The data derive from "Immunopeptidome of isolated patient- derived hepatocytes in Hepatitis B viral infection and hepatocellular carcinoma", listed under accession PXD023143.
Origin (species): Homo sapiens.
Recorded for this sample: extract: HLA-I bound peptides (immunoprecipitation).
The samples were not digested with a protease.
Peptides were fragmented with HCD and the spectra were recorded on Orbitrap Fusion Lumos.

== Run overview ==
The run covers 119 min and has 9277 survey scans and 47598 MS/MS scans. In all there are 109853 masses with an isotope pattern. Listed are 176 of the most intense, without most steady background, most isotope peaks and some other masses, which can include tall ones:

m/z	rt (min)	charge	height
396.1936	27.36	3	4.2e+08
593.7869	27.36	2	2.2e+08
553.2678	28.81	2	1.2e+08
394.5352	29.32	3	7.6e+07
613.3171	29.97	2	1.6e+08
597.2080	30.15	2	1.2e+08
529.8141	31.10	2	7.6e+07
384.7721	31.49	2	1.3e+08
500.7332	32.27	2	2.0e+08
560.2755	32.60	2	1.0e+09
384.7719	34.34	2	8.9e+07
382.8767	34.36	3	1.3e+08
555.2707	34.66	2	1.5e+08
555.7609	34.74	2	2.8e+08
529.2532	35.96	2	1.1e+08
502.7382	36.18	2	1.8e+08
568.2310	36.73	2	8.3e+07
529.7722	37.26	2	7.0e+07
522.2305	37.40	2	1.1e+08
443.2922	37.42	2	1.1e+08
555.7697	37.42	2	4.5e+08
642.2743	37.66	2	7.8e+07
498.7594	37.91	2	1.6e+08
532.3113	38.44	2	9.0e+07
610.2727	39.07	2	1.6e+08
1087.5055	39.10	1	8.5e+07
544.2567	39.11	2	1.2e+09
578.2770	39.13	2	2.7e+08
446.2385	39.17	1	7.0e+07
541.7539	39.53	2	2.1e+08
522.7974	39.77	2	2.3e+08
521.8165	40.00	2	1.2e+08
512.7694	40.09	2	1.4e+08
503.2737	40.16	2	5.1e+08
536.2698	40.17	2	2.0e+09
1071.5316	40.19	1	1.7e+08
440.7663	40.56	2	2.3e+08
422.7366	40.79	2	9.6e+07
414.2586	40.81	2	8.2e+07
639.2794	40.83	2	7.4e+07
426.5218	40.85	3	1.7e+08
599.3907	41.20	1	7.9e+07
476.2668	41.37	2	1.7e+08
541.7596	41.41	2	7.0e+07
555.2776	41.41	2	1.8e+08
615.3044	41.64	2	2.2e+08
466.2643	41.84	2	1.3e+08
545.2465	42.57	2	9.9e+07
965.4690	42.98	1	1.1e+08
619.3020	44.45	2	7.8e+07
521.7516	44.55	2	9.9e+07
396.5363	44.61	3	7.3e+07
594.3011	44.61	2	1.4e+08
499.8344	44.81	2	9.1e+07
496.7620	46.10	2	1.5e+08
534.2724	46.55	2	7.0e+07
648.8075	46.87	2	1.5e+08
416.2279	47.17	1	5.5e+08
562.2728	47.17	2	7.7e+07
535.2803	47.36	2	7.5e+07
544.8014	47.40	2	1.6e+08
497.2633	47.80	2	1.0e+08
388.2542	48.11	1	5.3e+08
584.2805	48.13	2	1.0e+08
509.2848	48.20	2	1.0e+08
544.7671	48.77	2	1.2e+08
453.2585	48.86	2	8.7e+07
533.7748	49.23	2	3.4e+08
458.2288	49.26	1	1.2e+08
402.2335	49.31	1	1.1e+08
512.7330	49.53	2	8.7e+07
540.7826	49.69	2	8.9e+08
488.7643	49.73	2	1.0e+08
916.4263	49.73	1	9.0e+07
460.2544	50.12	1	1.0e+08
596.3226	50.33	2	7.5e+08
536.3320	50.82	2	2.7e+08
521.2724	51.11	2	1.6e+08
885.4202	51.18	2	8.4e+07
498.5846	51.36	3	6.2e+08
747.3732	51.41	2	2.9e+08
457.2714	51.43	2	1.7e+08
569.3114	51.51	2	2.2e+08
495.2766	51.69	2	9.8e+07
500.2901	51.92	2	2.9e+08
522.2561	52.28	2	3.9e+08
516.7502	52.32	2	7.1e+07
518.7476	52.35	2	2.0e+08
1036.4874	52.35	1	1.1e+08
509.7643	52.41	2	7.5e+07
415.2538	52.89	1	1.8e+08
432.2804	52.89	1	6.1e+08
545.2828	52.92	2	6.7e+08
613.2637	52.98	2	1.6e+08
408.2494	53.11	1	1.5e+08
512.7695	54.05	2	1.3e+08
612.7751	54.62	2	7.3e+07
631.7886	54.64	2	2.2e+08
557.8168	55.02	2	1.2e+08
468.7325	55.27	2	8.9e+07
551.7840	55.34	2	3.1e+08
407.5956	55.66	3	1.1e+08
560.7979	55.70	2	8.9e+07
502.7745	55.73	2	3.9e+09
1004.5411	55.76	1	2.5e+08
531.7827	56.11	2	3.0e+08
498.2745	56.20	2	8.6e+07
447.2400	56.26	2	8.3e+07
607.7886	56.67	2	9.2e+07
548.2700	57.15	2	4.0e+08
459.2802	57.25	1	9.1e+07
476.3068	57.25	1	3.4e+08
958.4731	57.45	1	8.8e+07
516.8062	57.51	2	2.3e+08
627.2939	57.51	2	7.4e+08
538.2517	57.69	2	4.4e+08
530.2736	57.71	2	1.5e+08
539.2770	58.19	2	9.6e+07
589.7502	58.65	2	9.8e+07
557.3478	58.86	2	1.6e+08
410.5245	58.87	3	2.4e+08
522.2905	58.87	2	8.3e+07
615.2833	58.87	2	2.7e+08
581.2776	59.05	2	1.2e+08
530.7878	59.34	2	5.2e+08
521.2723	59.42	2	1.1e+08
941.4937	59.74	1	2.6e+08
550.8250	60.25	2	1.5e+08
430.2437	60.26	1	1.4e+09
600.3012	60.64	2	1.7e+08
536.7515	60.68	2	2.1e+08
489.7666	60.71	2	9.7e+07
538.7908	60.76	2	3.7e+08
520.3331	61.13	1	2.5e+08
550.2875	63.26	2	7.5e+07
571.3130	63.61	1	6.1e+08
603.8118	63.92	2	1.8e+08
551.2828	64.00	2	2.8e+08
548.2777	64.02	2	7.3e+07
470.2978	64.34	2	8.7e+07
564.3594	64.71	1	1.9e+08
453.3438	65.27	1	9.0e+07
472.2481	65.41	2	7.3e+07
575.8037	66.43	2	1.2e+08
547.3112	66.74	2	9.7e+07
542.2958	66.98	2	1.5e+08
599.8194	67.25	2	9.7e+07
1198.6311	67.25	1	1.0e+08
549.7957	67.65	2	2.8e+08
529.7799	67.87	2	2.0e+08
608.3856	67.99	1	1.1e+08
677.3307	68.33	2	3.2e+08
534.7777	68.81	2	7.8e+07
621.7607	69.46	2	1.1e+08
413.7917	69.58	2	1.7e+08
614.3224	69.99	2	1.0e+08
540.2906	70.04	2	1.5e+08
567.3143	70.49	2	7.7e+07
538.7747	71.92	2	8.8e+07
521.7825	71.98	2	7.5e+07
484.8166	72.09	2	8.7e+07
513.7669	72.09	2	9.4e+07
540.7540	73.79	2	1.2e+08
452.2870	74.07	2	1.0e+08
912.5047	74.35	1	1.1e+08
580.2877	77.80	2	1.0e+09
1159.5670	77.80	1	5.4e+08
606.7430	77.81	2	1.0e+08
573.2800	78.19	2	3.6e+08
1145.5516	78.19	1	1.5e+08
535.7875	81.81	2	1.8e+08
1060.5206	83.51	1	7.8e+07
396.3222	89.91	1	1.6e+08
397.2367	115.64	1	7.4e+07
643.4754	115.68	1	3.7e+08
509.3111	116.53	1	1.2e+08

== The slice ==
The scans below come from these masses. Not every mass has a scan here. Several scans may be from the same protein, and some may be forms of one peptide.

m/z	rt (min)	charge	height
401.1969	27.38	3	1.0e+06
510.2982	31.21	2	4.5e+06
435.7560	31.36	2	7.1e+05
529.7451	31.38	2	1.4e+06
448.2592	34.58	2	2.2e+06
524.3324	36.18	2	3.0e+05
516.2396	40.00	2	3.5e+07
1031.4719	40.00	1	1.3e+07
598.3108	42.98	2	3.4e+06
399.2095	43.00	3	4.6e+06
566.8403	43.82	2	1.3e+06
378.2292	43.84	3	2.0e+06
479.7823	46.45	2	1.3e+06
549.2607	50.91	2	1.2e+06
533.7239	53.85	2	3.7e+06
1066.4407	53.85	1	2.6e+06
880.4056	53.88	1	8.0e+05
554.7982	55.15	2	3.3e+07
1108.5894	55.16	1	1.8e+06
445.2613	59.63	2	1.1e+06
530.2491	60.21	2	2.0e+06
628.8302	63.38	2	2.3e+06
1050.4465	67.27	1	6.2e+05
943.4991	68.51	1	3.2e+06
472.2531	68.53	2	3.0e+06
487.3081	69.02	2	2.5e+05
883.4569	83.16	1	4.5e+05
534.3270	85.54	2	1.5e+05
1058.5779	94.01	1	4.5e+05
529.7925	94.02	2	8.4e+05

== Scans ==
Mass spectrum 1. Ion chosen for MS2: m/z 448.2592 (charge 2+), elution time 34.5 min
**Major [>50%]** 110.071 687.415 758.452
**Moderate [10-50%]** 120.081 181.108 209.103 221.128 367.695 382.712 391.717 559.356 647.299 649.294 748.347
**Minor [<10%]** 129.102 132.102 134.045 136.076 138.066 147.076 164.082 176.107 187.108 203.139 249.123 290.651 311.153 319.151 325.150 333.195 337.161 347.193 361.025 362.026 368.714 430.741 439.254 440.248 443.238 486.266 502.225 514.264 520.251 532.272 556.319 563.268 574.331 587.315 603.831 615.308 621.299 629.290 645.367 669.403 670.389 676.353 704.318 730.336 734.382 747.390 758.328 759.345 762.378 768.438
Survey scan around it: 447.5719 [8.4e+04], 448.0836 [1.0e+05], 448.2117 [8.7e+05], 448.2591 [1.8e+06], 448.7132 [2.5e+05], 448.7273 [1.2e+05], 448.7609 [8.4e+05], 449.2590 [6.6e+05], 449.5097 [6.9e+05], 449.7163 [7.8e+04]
Annotated peaks: y1 132.102 | y2 203.139 | y5 559.356 | y6 687.415 | y7 758.452 | b2 209.103 | b3 337.161 | b5(2+) 290.651 | b6(2+) 347.193 | b7(2+) 382.712 | y6-H2O 669.403 | y6-NH3 670.389 | b3-H2O 319.151 | b5-NH3 563.268 | b6-NH3 676.353 | b7-NH3 747.390 | a2 181.108 | p-H2O(2+) 439.254 | internal AQSR 443.238 | H immonium 110.071
Leading candidate: HAQSRIAL (near certain)
From: Serine/arginine repetitive matrix protein 2 (SRRM2, Q9UQ35)

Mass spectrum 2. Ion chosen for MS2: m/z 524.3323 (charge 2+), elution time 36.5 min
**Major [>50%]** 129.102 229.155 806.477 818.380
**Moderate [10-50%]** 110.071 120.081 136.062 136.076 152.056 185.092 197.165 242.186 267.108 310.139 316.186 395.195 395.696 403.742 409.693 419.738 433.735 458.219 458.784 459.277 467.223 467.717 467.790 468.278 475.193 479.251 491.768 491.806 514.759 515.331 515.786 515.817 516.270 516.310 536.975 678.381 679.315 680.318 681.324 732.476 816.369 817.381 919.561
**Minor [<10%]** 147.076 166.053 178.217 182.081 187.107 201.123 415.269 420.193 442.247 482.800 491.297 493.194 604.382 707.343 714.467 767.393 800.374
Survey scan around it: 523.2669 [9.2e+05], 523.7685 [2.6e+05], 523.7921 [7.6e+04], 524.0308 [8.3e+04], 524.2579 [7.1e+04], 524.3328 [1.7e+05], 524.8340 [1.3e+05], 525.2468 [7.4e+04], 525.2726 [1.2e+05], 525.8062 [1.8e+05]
Annotated peaks: y3 316.186 | y4 479.251 | y6 678.381 | y7 806.477 | y7(2+) 403.742 | y8 919.561 | b2 242.186 | b6 732.476 | b7(2+) 415.269 | b8(2+) 458.784 | y2-H2O 201.123 | b6-H2O 714.467 | p-H2O(2+) 515.331 | p-NH3(2+) 515.817 | internal KAKY 491.297 | Y immonium 136.076
Leading candidate: KLKAKYPSL (near certain)
From: Alpha-endosulfine (ENSA, O43768)

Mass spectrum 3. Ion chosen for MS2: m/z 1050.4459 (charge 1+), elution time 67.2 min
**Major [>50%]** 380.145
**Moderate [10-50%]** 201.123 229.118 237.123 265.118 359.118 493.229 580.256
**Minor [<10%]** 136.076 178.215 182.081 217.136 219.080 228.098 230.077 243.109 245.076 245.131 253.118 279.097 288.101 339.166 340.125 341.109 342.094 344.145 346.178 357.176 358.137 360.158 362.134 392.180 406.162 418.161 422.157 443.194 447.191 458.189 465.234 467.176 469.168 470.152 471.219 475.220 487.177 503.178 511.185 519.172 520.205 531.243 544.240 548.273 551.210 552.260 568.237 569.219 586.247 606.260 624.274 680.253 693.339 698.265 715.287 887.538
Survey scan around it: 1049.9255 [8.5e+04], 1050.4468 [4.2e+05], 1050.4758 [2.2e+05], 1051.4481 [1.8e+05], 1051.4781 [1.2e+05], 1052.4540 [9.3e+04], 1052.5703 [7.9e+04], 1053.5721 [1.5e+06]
Annotated peaks: y1 182.081 | y2 253.118 | b2 265.118 | b3 380.145 | b4 493.229 | b5 624.274 | b4-H2O 475.220 | b5-H2O 606.260 | a2 237.123 | a4 465.234 | internal DLM 360.158 | internal YDL 392.180 | internal DLMS 447.191 | Y immonium 136.076
Leading candidate: TYDLMSSAY (near certain)
From: Perilipin-2 (PLIN2, Q99541)

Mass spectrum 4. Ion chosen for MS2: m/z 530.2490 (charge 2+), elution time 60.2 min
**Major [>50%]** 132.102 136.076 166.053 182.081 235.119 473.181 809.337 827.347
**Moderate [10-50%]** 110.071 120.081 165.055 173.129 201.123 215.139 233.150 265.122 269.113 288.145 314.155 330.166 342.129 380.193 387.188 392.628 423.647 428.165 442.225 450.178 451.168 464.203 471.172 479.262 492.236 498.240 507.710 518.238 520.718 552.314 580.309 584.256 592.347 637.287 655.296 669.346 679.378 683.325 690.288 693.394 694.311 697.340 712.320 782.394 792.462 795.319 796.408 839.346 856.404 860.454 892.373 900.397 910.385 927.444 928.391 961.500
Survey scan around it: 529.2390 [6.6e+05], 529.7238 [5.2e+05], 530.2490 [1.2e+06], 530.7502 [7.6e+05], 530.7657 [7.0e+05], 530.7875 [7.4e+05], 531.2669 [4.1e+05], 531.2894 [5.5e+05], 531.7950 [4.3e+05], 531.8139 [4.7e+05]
Annotated peaks: y1 132.102 | y2 233.150 | b2 235.119 | b4 492.236 | b5 655.296 | b6 712.320 | b7 827.347 | b8 928.391 | y2-H2O 215.139 | y3-H2O 330.166 | y4-H2O 387.188 | b3-H2O 288.145 | b5-H2O 637.287 | b6-H2O 694.311 | b7-H2O 809.337 | b8-H2O 910.385 | a8 900.397 | internal PAWY 518.238 | internal PAWYGD 690.288 | H immonium 110.071 | Y immonium 136.076
Leading candidate: HPAWYGDTL (near certain)
From: Bridge-like lipid transfer protein family member 2 (BLTP2, Q14667)

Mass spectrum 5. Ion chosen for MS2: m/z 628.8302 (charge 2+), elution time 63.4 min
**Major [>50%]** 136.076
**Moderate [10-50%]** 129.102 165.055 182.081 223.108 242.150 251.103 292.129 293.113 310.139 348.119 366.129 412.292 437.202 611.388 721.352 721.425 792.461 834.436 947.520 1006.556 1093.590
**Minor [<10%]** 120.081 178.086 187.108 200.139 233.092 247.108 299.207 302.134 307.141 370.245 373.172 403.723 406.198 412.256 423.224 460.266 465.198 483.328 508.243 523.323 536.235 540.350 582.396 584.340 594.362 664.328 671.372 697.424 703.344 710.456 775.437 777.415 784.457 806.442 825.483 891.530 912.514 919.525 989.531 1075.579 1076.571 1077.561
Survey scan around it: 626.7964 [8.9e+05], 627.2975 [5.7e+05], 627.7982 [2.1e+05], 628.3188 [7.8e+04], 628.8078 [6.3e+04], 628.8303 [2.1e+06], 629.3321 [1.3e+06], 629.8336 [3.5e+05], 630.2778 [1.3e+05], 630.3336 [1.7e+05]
Annotated peaks: y1 182.081 | y2 310.139 | y3 423.224 | y6 721.425 | y7 792.461 | y8 891.530 | y9 1006.556 | y10 1093.590 | b2 251.103 | b3 366.129 | b4 465.198 | b5 536.235 | b6 664.328 | b7 721.352 | b8 834.436 | b9 947.520 | b10 1075.579 | y2-H2O 292.129 | y2-NH3 293.113 | y3-NH3 406.198 | y7-NH3 775.437 | y9-NH3 989.531 | y10-NH3 1076.571 | b2-H2O 233.092 | b3-H2O 348.119 | b7-H2O 703.344 | a2 223.108 | a4 437.202 | a5 508.243 | a8 806.442 | a9 919.525 | internal AK 200.139 | internal LQ 242.150 | internal VAK 299.207 | internal SDV 302.134 | internal AKGI 370.245 | internal SDVA 373.172 | internal GILQ 412.256 | internal KGIL 412.292 | Y immonium 136.076
Leading candidate: YSDVAKGILQY (near certain)
From: Spermatogenesis-associated protein 20 (SPATA20, Q8TB22)

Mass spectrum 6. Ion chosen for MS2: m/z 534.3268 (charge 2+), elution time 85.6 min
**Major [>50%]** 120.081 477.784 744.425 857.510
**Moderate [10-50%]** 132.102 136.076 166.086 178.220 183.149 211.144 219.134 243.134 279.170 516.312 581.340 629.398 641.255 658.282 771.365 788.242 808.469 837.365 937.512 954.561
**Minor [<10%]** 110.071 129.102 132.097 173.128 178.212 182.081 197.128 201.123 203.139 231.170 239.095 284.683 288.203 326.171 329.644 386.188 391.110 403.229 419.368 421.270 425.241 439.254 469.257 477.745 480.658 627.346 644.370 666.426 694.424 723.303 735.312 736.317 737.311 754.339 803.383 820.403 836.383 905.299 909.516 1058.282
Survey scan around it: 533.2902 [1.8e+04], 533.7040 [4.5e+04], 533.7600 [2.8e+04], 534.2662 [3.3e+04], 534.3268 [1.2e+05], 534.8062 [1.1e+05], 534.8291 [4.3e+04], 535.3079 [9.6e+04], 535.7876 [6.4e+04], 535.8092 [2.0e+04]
Annotated peaks: y1 132.102 | y2 288.203 | y3 403.229 | y4 516.312 | y5 629.398 | y6 744.425 | y7 857.510 | y8 954.561 | y8(2+) 477.784 | b2 211.144 | b4 439.254 | a2 183.149 | internal PID 326.171
Leading candidate: IPIDLLDRL (near certain)
From: RuvB-like 2 (RUVBL2, Q9Y230)

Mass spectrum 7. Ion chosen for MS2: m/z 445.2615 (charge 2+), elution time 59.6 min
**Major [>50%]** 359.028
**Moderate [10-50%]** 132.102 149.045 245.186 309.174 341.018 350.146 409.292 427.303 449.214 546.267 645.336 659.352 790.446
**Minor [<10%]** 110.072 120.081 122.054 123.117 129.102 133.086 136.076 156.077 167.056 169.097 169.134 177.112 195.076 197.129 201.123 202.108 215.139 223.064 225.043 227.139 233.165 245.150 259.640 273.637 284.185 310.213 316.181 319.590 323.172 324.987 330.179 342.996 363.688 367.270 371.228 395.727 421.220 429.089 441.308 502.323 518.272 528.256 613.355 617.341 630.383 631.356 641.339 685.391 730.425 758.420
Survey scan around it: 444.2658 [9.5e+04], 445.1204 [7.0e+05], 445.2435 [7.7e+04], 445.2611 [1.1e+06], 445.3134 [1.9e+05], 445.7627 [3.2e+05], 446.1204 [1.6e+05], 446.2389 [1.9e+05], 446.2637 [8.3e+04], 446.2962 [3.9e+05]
Annotated peaks: y1 132.102 | y2 245.186 | y4 441.308 | y7 790.446 | y7(2+) 395.727 | b2 197.129 | b4 449.214 | b5 546.267 | b5(2+) 273.637 | b6 645.336 | b6(2+) 323.172 | b7 758.420 | b5-H2O 528.256 | a2 169.134 | a4 421.220 | a5 518.272 | a6 617.341 | a7 730.425 | internal PVL 310.213 | internal PDH 350.146 | internal PDHPVL 659.352 | H immonium 110.072
Leading candidate: VPDHPVLL (near certain)
From: Kinesin-like protein KIF21A (KIF21A, Q7Z4S6)

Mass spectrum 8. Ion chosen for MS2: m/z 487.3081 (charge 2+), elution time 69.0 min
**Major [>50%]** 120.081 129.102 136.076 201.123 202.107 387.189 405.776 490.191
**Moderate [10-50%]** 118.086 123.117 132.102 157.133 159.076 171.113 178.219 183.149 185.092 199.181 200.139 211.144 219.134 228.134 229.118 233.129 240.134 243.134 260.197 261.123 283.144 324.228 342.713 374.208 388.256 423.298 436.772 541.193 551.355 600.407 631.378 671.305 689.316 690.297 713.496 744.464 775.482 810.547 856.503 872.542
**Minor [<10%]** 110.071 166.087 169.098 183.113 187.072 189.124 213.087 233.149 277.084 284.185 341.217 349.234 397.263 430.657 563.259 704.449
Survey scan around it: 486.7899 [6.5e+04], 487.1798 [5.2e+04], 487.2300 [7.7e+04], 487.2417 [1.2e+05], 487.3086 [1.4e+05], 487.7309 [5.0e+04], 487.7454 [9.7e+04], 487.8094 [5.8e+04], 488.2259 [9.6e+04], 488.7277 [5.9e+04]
Annotated peaks: y1 132.102 | y2 260.197 | y3 388.256 | y5 600.407 | y6 713.496 | y7 810.547 | y7(2+) 405.776 | b2 261.123 | b3 374.208 | y7-NH3(2+) 397.263 | a2 233.129 | internal PLL 324.228 | internal LVQ 341.217 | internal PLLV 423.298 | internal PLLVQ 551.355 | Y immonium 136.076
Leading candidate: YPLLVQKL (very likely); alternatively YPLIIKNI (long shot)
Different peptides fit this precursor.
From: Phospholipase B-like 1 (PLBD1, Q6P4A8)
Likely interfering peptide: TPALRFVAV, 2+, precursor 487.30. Ions: y1 118.086 | y2 189.124 | y6 704.449 | y7 775.482 | b8 856.503 | y8 872.542

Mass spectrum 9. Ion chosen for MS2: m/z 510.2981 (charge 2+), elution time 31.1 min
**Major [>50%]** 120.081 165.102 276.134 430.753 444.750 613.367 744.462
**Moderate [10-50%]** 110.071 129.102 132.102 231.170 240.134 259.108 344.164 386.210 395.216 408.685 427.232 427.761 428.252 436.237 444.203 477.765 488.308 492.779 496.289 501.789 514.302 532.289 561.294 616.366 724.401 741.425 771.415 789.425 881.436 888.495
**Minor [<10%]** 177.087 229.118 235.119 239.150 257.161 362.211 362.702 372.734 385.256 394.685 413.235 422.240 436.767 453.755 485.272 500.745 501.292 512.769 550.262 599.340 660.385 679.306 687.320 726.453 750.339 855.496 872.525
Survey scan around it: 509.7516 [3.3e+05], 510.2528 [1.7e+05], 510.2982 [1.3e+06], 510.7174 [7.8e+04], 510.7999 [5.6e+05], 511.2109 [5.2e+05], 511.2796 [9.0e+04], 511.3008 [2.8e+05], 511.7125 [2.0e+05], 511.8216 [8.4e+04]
Annotated peaks: y1 132.102 | y2 231.170 | y4 488.308 | y5 616.366 | y6 744.462 | y6(2+) 372.734 | y7 872.525 | y7(2+) 436.767 | b2 276.134 | b4 532.289 | b5 660.385 | b6 789.425 | b6(2+) 395.216 | b7 888.495 | b7(2+) 444.750 | y5-NH3 599.340 | y6-H2O 726.453 | y7-NH3 855.496 | y7-H2O(2+) 427.761 | y7-NH3(2+) 428.252 | b2-NH3 259.108 | b6-H2O 771.415 | b6-H2O(2+) 386.210 | b7-NH3(2+) 436.237 | p-H2O(2+) 501.292 | p-NH3(2+) 501.789 | internal EV 229.118 | internal QK 257.161 | internal KQK 385.256 | internal QKEV 485.272 | internal KQKE 514.302 | F immonium 120.081
Leading candidate: FQKQKEVL (near certain)
From: Tryptophan 2,3-dioxygenase (TDO2, P48775)

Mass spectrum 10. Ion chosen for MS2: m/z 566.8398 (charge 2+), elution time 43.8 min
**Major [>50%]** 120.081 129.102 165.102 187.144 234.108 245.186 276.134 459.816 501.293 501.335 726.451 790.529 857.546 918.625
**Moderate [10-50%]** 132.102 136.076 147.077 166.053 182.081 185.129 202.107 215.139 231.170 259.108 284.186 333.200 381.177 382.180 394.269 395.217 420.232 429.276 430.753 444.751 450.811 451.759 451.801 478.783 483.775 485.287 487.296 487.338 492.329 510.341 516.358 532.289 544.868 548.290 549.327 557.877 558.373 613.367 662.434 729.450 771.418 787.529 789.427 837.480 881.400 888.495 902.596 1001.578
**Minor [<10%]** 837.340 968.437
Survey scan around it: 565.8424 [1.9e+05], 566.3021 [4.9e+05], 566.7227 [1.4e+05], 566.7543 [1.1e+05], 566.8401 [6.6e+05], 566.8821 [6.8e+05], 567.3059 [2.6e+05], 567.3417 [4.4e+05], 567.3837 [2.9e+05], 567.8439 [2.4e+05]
Compared with scan 9, this peptide measures about 113.08 Da heavier. Recurring here: scan 9's b2, b4, b6, b6(2+), b7, b7(2+) and y1. Shifted by that mass, divided by the ion's charge: scan 9's y5 to 729.450 (y6 here), y6 to 857.546 (y7 here), y6(2+) to 429.276 (y7(2+) here).
Annotated peaks: y1 132.102 | y2 245.186 | y6 729.450 | y7 857.546 | y7(2+) 429.276 | b2 276.134 | b4 532.289 | b6 789.427 | b6(2+) 395.217 | b7 888.495 | b7(2+) 444.751 | b8 1001.578 | b8(2+) 501.293 | b2-NH3 259.108 | b6-H2O 771.418 | F immonium 120.081
Leading candidate: FQKQKEVLL (near certain)
From: Tryptophan 2,3-dioxygenase (TDO2, P48775)

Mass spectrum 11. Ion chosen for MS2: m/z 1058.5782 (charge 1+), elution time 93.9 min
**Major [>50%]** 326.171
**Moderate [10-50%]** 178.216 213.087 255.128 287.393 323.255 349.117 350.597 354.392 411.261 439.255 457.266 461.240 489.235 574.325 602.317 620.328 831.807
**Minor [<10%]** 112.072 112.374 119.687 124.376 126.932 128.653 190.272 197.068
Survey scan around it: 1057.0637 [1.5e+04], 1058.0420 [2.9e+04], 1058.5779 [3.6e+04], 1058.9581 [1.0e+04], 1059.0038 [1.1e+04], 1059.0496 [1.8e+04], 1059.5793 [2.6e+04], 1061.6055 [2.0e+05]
Annotated peaks: y4 457.266 | y5 620.328 | b3 326.171 | b4 439.255 | b5 602.317 | a4 411.261 | a5 574.325 | internal PDIY 489.235
Leading candidate: LPDIYPDLL (very likely)
From: Uncharacterized protein C15orf39 (C15orf39, Q6ZRI6)

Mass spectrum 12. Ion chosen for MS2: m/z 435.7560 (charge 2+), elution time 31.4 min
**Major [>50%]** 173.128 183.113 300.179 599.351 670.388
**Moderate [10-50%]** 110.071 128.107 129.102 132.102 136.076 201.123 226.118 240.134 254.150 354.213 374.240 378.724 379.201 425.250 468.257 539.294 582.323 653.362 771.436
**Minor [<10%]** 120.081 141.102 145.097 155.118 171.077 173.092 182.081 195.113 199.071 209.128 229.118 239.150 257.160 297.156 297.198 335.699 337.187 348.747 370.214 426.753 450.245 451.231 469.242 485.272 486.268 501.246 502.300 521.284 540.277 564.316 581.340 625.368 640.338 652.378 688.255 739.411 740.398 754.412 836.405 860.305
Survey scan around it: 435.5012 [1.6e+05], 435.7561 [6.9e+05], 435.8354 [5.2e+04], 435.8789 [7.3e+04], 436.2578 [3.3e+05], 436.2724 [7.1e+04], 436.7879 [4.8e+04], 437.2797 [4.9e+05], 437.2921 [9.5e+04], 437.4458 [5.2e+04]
Annotated peaks: y1 132.102 | y3 374.240 | y4 502.300 | y5 599.351 | y5(2+) 300.179 | y6 670.388 | y6(2+) 335.699 | y7 771.436 | b2 201.123 | b6 625.368 | b7 739.411 | y2-NH3 229.118 | y4-NH3 485.272 | y5-NH3 582.323 | y6-NH3 653.362 | y7-NH3 754.412 | b2-H2O 183.113 | b3-H2O 254.150 | a2 173.128 | p-H2O(2+) 426.753 | internal TA-CO 145.097 | internal TA 173.092 | internal PQ 226.118 | internal QK 257.160 | internal APQ 297.156 | internal PQK 354.213 | internal APQK 425.250 | internal PQKN 468.257
Leading candidate: VTAPQKNL (near certain)
From: Pigment epithelium-derived factor (SERPINF1, P36955)

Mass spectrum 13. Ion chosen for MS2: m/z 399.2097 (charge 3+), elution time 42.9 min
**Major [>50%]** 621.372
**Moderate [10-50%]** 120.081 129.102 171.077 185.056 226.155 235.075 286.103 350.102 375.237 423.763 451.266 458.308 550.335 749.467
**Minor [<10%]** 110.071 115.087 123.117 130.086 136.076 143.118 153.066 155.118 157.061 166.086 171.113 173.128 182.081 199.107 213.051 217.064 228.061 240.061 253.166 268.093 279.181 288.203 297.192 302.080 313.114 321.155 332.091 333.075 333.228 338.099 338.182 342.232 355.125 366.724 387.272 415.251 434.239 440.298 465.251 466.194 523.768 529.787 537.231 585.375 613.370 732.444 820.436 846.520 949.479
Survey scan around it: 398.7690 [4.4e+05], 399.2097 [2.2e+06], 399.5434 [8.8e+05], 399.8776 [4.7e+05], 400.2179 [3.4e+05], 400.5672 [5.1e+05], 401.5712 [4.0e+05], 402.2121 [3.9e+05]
Annotated peaks: y1 182.081 | y2 338.182 | y3 451.266 | y4 550.335 | y5 621.372 | y6 749.467 | y6(2+) 375.237 | y7 846.520 | y7(2+) 423.763 | b2 235.075 | b3 350.102 | y2-NH3 321.155 | y3-NH3 434.239 | y6-NH3 732.444 | y6-NH3(2+) 366.724 | y7-NH3(2+) 415.251 | b2-CH4SO 171.077 | b2-H2O 217.064 | b3-CH4SO 286.103 | b3-H2O 332.091 | internal AV-CO 143.118 | internal AV 171.113 | internal PK 226.155 | internal PKA 297.192 | internal AVLR 440.298 | Y immonium 136.076
Leading candidate: M[Oxidation]SDPKAVLRY (near certain)
From: Pigment epithelium-derived factor (SERPINF1, P36955)

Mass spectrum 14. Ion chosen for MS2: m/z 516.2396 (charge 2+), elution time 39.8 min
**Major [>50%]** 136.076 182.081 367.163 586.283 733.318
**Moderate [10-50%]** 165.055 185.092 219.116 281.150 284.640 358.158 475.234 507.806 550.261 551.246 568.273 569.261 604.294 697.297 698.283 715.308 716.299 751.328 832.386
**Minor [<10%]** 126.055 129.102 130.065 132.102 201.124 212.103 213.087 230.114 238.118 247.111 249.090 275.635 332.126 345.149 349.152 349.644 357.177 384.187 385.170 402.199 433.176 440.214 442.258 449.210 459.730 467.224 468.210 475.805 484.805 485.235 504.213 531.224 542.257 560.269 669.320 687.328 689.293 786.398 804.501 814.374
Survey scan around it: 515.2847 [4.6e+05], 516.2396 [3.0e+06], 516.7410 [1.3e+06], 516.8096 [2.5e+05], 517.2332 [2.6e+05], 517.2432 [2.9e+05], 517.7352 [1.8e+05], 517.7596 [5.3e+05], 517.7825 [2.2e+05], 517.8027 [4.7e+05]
Annotated peaks: y1 182.081 | y2 281.150 | b2 230.114 | b4 402.199 | b6 604.294 | b7 751.328 | b2-H2O 212.103 | b2-NH3 213.087 | b4-H2O 384.187 | b4-NH3 385.170 | b5-H2O 485.235 | b6-H2O 586.283 | b7-CH4SO 687.328 | b7-H2O 733.318 | b8-CH4SO 786.398 | b8-H2O 832.386 | internal M[Oxidation]V-CO 219.116 | internal M[Oxidation]V 247.111 | internal TM[Oxidation] 249.090 | internal TTM[Oxidation]V 449.210 | Y immonium 136.076
Leading candidate: QTATTTM[Oxidation]VY (near certain)
From: Transcriptional regulator QRICH1 (QRICH1, Q2TAL8)

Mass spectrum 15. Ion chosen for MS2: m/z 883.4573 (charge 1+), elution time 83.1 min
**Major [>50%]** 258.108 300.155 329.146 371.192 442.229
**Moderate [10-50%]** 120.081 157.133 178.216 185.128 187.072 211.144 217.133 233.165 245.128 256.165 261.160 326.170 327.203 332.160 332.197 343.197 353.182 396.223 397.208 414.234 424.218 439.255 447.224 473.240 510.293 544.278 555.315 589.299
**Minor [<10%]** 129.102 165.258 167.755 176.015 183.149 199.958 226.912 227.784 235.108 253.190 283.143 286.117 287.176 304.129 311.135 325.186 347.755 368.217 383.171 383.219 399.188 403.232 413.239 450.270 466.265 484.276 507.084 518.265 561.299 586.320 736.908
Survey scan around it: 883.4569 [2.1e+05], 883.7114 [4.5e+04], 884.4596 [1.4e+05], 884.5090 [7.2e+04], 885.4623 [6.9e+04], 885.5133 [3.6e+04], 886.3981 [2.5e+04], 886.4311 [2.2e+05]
Annotated peaks: y2 329.146 | b2 185.128 | b3 300.155 | b4 371.192 | b5 442.229 | b6 555.315 | b4-H2O 353.182 | b5-H2O 424.218 | a2 157.133 | a4 343.197 | a5 414.234 | internal AAL 256.165 | internal DAA 258.108 | internal ALF 332.197 | internal AALF 403.232 | F immonium 120.081
Leading candidate: ALDAALFY (near certain)
From: DmX-like protein 2 (DMXL2, Q8TDJ6)

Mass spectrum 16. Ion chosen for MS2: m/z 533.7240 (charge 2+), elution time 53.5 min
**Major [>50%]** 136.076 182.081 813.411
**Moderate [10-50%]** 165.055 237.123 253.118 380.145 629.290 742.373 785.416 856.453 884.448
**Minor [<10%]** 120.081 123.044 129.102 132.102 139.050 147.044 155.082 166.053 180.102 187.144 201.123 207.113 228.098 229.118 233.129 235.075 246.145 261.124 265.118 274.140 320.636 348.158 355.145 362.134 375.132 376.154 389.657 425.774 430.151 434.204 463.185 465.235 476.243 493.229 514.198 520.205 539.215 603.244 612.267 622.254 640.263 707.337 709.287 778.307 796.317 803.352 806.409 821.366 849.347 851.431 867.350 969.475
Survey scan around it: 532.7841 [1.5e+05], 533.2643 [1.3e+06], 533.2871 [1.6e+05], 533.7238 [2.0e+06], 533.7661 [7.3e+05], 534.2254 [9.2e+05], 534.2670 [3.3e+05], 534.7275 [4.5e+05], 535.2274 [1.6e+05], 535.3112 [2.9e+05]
Compared with scan 3, the neutral mass is about 15.99 Da heavier. Shared peaks include scan 3's b2, b3, b4, y1 and y2. Shifted by that mass: scan 3's b5 to 640.263.
Annotated peaks: y1 182.081 | y2 253.118 | b2 265.118 | b3 380.145 | b4 493.229 | b5 640.263 | b3-H2O 362.134 | b5-H2O 622.254 | b6-H2O 709.287 | b7-H2O 796.317 | b8-CH4SO 821.366 | b8-H2O 867.350 | a2 237.123 | a4 465.235 | a5 612.267 | internal DL-CO 201.123 | internal DL 229.118 | internal M[Oxidation]S 235.075 | internal LM[Oxidation] 261.124 | internal LM[Oxidation]S 348.158 | internal DLM[Oxidation] 376.154 | internal DLM[Oxidation]S 463.185 | internal YDLM[Oxidation] 539.215 | Y immonium 136.076
Leading candidate: TYDLM[Oxidation]SSAY (near certain)
From: Perilipin-2 (PLIN2, Q99541)

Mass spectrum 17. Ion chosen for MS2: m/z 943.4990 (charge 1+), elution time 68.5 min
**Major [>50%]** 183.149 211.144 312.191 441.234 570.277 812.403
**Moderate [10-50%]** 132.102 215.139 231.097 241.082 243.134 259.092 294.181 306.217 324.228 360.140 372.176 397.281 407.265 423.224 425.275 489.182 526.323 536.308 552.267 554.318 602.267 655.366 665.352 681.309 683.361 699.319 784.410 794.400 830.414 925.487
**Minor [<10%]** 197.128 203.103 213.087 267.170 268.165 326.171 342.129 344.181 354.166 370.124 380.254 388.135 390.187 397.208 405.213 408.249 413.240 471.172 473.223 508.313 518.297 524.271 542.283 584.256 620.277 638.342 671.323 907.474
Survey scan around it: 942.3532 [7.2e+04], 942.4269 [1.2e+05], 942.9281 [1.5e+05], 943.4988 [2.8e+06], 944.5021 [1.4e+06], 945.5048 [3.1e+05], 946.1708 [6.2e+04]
Annotated peaks: y1 132.102 | y3 390.187 | y5 620.277 | y7 830.414 | b2 211.144 | b3 324.228 | b4 425.275 | b5 554.318 | b6 683.361 | b7 812.403 | y2-H2O 243.134 | y3-H2O 372.176 | y5-H2O 602.267 | b4-H2O 407.265 | b5-H2O 536.308 | b6-H2O 665.352 | b7-H2O 794.400 | a2 183.149 | a4 397.281 | a5 526.323 | a6 655.366 | a7 784.410 | p-H2O 925.487 | internal LT-H2O 197.128 | internal TE-CO 203.103 | internal TE-H2O 213.087 | internal LT 215.139 | internal TE 231.097 | internal EE-H2O 241.082 | internal EE 259.092 | internal PLT-H2O 294.181 | internal PLT 312.191 | internal LTE-H2O 326.171 | internal TEE-H2O 342.129 | internal LTE 344.181 | internal TEE 360.140 | internal EEE-H2O 370.124 | internal EEE 388.135 | internal PLTE 441.234 | internal LTEE 473.223 | internal TEEE 489.182 | internal PLTEE 570.277 | internal PLTEEE 699.319
Leading candidate: LPLTEEEL (near certain)
From: Perilipin-2 (PLIN2, Q99541)

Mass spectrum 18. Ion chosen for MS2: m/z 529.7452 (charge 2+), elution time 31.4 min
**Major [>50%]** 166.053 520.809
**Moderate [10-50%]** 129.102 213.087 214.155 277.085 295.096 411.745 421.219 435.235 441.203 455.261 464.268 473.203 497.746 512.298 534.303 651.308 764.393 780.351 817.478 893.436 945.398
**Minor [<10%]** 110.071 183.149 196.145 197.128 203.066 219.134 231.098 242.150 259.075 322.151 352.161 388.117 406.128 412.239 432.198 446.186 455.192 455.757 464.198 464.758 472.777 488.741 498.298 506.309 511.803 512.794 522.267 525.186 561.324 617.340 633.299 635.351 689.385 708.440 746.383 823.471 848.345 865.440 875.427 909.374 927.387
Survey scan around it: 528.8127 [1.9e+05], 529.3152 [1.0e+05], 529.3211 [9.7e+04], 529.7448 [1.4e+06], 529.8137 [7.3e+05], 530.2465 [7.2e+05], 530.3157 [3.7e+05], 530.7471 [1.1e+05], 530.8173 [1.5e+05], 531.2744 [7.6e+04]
Annotated peaks: y1 166.053 | y2 295.096 | y4 525.186 | y7 848.345 | y8 945.398 | y8(2+) 473.203 | b4 435.235 | b5 534.303 | b6 635.351 | b7 764.393 | b8 893.436 | y2-CH4SO 231.098 | y2-H2O 277.085 | y3-H2O 406.128 | y8-H2O 927.387 | y8-CH4SO(2+) 441.203 | y8-H2O(2+) 464.198 | b6-H2O 617.340 | b7-H2O 746.383 | b8-H2O 875.427 | a2 183.149 | a5 506.309 | a8 865.440 | p-CH4SO(2+) 497.746 | internal PSH 322.151 | internal PSHV 421.219 | internal PSHVT 522.267 | internal PSHVTE 651.308 | H immonium 110.071
Leading candidate: LPSHVTEEM[Oxidation] (near certain)
From: Transcriptional regulator QRICH1 (QRICH1, Q2TAL8)

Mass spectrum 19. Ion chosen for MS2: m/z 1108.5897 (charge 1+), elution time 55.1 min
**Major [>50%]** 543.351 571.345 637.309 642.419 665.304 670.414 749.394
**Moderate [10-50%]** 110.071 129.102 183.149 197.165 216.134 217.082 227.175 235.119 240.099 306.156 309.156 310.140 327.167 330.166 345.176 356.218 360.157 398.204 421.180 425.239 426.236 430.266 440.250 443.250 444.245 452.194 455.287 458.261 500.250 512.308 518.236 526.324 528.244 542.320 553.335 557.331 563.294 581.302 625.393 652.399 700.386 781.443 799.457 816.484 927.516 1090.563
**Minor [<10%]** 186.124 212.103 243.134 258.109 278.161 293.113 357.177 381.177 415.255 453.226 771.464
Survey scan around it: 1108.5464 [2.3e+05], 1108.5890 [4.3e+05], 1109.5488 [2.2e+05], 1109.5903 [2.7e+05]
Annotated peaks: y2 310.140 | b2 216.134 | b3 345.176 | b4 458.261 | b5 571.345 | b6 670.414 | b7 799.457 | b8 927.516 | b4-H2O 440.250 | b5-H2O 553.335 | b6-H2O 652.399 | b7-H2O 781.443 | a4 430.266 | a5 543.351 | a6 642.419 | a7 771.464 | internal SEL 330.166 | internal ELL 356.218 | internal VEQ 357.177 | internal SELL 443.250 | internal ELLV 455.287
Leading candidate: KSELLVEQY (near certain)
From: Perilipin-2 (PLIN2, Q99541)
Likely interfering peptide: FPDPAHPNTL, 1+, precursor 1108.54. Ions: b3 360.157 | y4 444.245 | b5 528.244 | y5 581.302 | b6 665.304 | y7 749.394

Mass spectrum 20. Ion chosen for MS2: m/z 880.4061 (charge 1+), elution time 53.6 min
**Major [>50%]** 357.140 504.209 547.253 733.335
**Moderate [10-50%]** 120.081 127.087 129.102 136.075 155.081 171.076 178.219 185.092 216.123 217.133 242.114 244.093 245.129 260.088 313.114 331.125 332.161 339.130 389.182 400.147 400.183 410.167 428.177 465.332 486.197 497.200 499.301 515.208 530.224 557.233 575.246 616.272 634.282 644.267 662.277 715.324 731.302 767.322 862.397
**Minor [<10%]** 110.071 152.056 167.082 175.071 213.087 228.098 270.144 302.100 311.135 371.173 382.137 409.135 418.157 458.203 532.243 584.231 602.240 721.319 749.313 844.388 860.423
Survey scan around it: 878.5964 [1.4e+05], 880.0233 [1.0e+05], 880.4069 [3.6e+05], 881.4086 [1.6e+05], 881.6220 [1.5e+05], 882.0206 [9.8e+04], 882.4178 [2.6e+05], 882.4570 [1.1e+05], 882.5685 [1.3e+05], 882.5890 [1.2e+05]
Annotated peaks: y8 733.335 | b2 245.129 | b3 332.161 | b4 389.182 | b5 504.209 | b6 575.246 | b7 662.277 | b8 749.313 | y8-H2O 715.324 | b4-H2O 371.173 | b5-H2O 486.197 | b6-H2O 557.233 | b7-H2O 644.267 | b8-H2O 731.302 | a2 217.133 | a6 547.253 | a7 634.282 | a8 721.319 | p-H2O 862.397 | internal PSG 242.114 | internal GDA 244.093 | internal SGD 260.088 | internal SGDA 331.125 | internal PSGD 357.140 | internal PSGDA 428.177 | internal PSGDAS 515.208 | F immonium 120.081
Leading candidate: FPSGDASSL (near certain)
From: DmX-like protein 2 (DMXL2, Q8TDJ6)

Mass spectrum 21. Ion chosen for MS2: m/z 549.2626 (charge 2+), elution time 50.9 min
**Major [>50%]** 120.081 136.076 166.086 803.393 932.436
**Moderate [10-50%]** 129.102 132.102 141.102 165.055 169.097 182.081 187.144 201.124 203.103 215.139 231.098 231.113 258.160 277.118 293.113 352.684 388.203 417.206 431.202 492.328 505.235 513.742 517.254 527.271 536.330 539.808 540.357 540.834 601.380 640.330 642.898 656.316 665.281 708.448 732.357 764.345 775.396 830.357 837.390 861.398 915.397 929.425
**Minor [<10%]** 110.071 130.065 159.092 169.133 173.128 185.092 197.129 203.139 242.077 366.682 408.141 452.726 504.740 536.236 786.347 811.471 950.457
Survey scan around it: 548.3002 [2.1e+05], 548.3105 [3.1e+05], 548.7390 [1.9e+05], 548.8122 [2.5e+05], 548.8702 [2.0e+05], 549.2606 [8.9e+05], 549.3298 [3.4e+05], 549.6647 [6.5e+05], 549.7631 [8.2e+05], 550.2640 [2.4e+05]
Annotated peaks: y1 166.086 | y6 830.357 | y7 929.425 | y8(2+) 513.742 | b2 169.097 | b6 640.330 | b7 803.393 | b8 932.436 | y2-H2O 277.118 | y8-H2O(2+) 504.740 | y8-NH3(2+) 505.235 | a2 141.102 | a7 775.396 | internal PV-CO 169.133 | internal PV 197.129 | internal EY 293.113 | internal DEY 408.141 | internal KDEY 536.236 | internal PVKDEY 732.357 | F immonium 120.081 | Y immonium 136.076
Leading candidate: APVKDEYEF (near certain)
From: Ankyrin repeat domain-containing protein 11 (ANKRD11, Q6UB99)

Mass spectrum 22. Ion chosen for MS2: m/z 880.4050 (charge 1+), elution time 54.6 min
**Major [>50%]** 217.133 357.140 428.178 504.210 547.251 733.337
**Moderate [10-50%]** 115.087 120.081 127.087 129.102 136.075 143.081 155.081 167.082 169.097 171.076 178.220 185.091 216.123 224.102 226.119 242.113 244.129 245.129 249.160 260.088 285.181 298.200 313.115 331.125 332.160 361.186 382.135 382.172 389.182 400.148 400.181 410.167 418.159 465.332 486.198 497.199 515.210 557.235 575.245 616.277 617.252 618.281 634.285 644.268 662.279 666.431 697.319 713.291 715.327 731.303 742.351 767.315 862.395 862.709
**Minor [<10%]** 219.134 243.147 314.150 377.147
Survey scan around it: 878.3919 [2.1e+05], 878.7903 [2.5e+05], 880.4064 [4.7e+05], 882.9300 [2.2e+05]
The same precursor as scan 20. The peaks in common include that scan's b2, b3, b4, b5, b6, b7 and y8.
Annotated peaks: y2 219.134 | y8 733.337 | b2 245.129 | b3 332.160 | b4 389.182 | b5 504.210 | b6 575.245 | b7 662.279 | y8-H2O 715.327 | b5-H2O 486.198 | b6-H2O 557.235 | b7-H2O 644.268 | b8-H2O 731.303 | a2 217.133 | a4 361.186 | a6 547.251 | a7 634.285 | p-H2O 862.395 | internal PSG-H2O 224.102 | internal PSG 242.113 | internal SGD 260.088 | internal SGDA 331.125 | internal PSGD 357.140 | internal PSGDA 428.178 | internal PSGDAS 515.210 | F immonium 120.081
Leading candidate: FPSGDASSL (near certain)
From: DmX-like protein 2 (DMXL2, Q8TDJ6)

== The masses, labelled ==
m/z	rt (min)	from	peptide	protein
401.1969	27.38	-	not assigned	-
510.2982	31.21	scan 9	FQKQKEVL	TDO2
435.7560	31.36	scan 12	VTAPQKNL	SERPINF1
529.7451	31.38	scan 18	LPSHVTEEM[Oxidation]	QRICH1
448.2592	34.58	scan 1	HAQSRIAL	SRRM2
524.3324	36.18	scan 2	KLKAKYPSL	ENSA
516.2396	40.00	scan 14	QTATTTM[Oxidation]VY	QRICH1
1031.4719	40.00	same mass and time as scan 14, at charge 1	QTATTTM[Oxidation]VY	QRICH1
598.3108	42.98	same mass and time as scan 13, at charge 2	M[Oxidation]SDPKAVLRY	SERPINF1
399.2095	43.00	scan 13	M[Oxidation]SDPKAVLRY	SERPINF1
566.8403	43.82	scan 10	FQKQKEVLL	TDO2
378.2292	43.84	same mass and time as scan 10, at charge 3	FQKQKEVLL	TDO2
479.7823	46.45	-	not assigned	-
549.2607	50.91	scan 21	APVKDEYEF	ANKRD11
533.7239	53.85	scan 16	TYDLM[Oxidation]SSAY	PLIN2
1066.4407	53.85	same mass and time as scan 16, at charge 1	TYDLM[Oxidation]SSAY	PLIN2
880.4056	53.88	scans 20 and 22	FPSGDASSL	DMXL2
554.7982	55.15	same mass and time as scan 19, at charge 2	KSELLVEQY	PLIN2
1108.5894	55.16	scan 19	KSELLVEQY	PLIN2
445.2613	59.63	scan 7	VPDHPVLL	KIF21A
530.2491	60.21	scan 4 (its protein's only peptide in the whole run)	HPAWYGDTL	BLTP2 (rests on one peptide)
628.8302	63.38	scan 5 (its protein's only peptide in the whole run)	YSDVAKGILQY	SPATA20 (rests on one peptide)
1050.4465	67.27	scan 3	TYDLMSSAY	PLIN2
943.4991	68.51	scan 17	LPLTEEEL	PLIN2
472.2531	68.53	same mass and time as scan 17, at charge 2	LPLTEEEL	PLIN2
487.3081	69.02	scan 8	YPLLVQKL	PLBD1
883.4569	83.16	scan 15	ALDAALFY	DMXL2
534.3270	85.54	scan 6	IPIDLLDRL	RUVBL2
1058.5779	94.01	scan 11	LPDIYPDLL	C15orf39
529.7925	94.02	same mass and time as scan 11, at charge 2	LPDIYPDLL	C15orf39

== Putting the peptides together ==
- Scans 3, 16, 17 and 19: 3 peptides of Perilipin-2 (PLIN2, Q99541). These scans cover residues 25-33 and 182-198 of its 437 residues.
- Scans 9 and 10: 2 peptides of Tryptophan 2,3-dioxygenase (TDO2, P48775). These scans cover residues 257-265 of its 406 residues.
- Scans 12 and 13: 2 peptides of Pigment epithelium-derived factor (SERPINF1, P36955). These scans cover residues 129-136 and 244-253 of its 418 residues.
- Scans 14 and 18: 2 peptides of Transcriptional regulator QRICH1 (QRICH1, Q2TAL8). These scans cover residues 47-55 and 599-607 of its 776 residues.
- Scans 15, 20 and 22: 2 peptides of DmX-like protein 2 (DMXL2, Q8TDJ6). These scans cover residues 550-558 and 1663-1670 of its 3036 residues.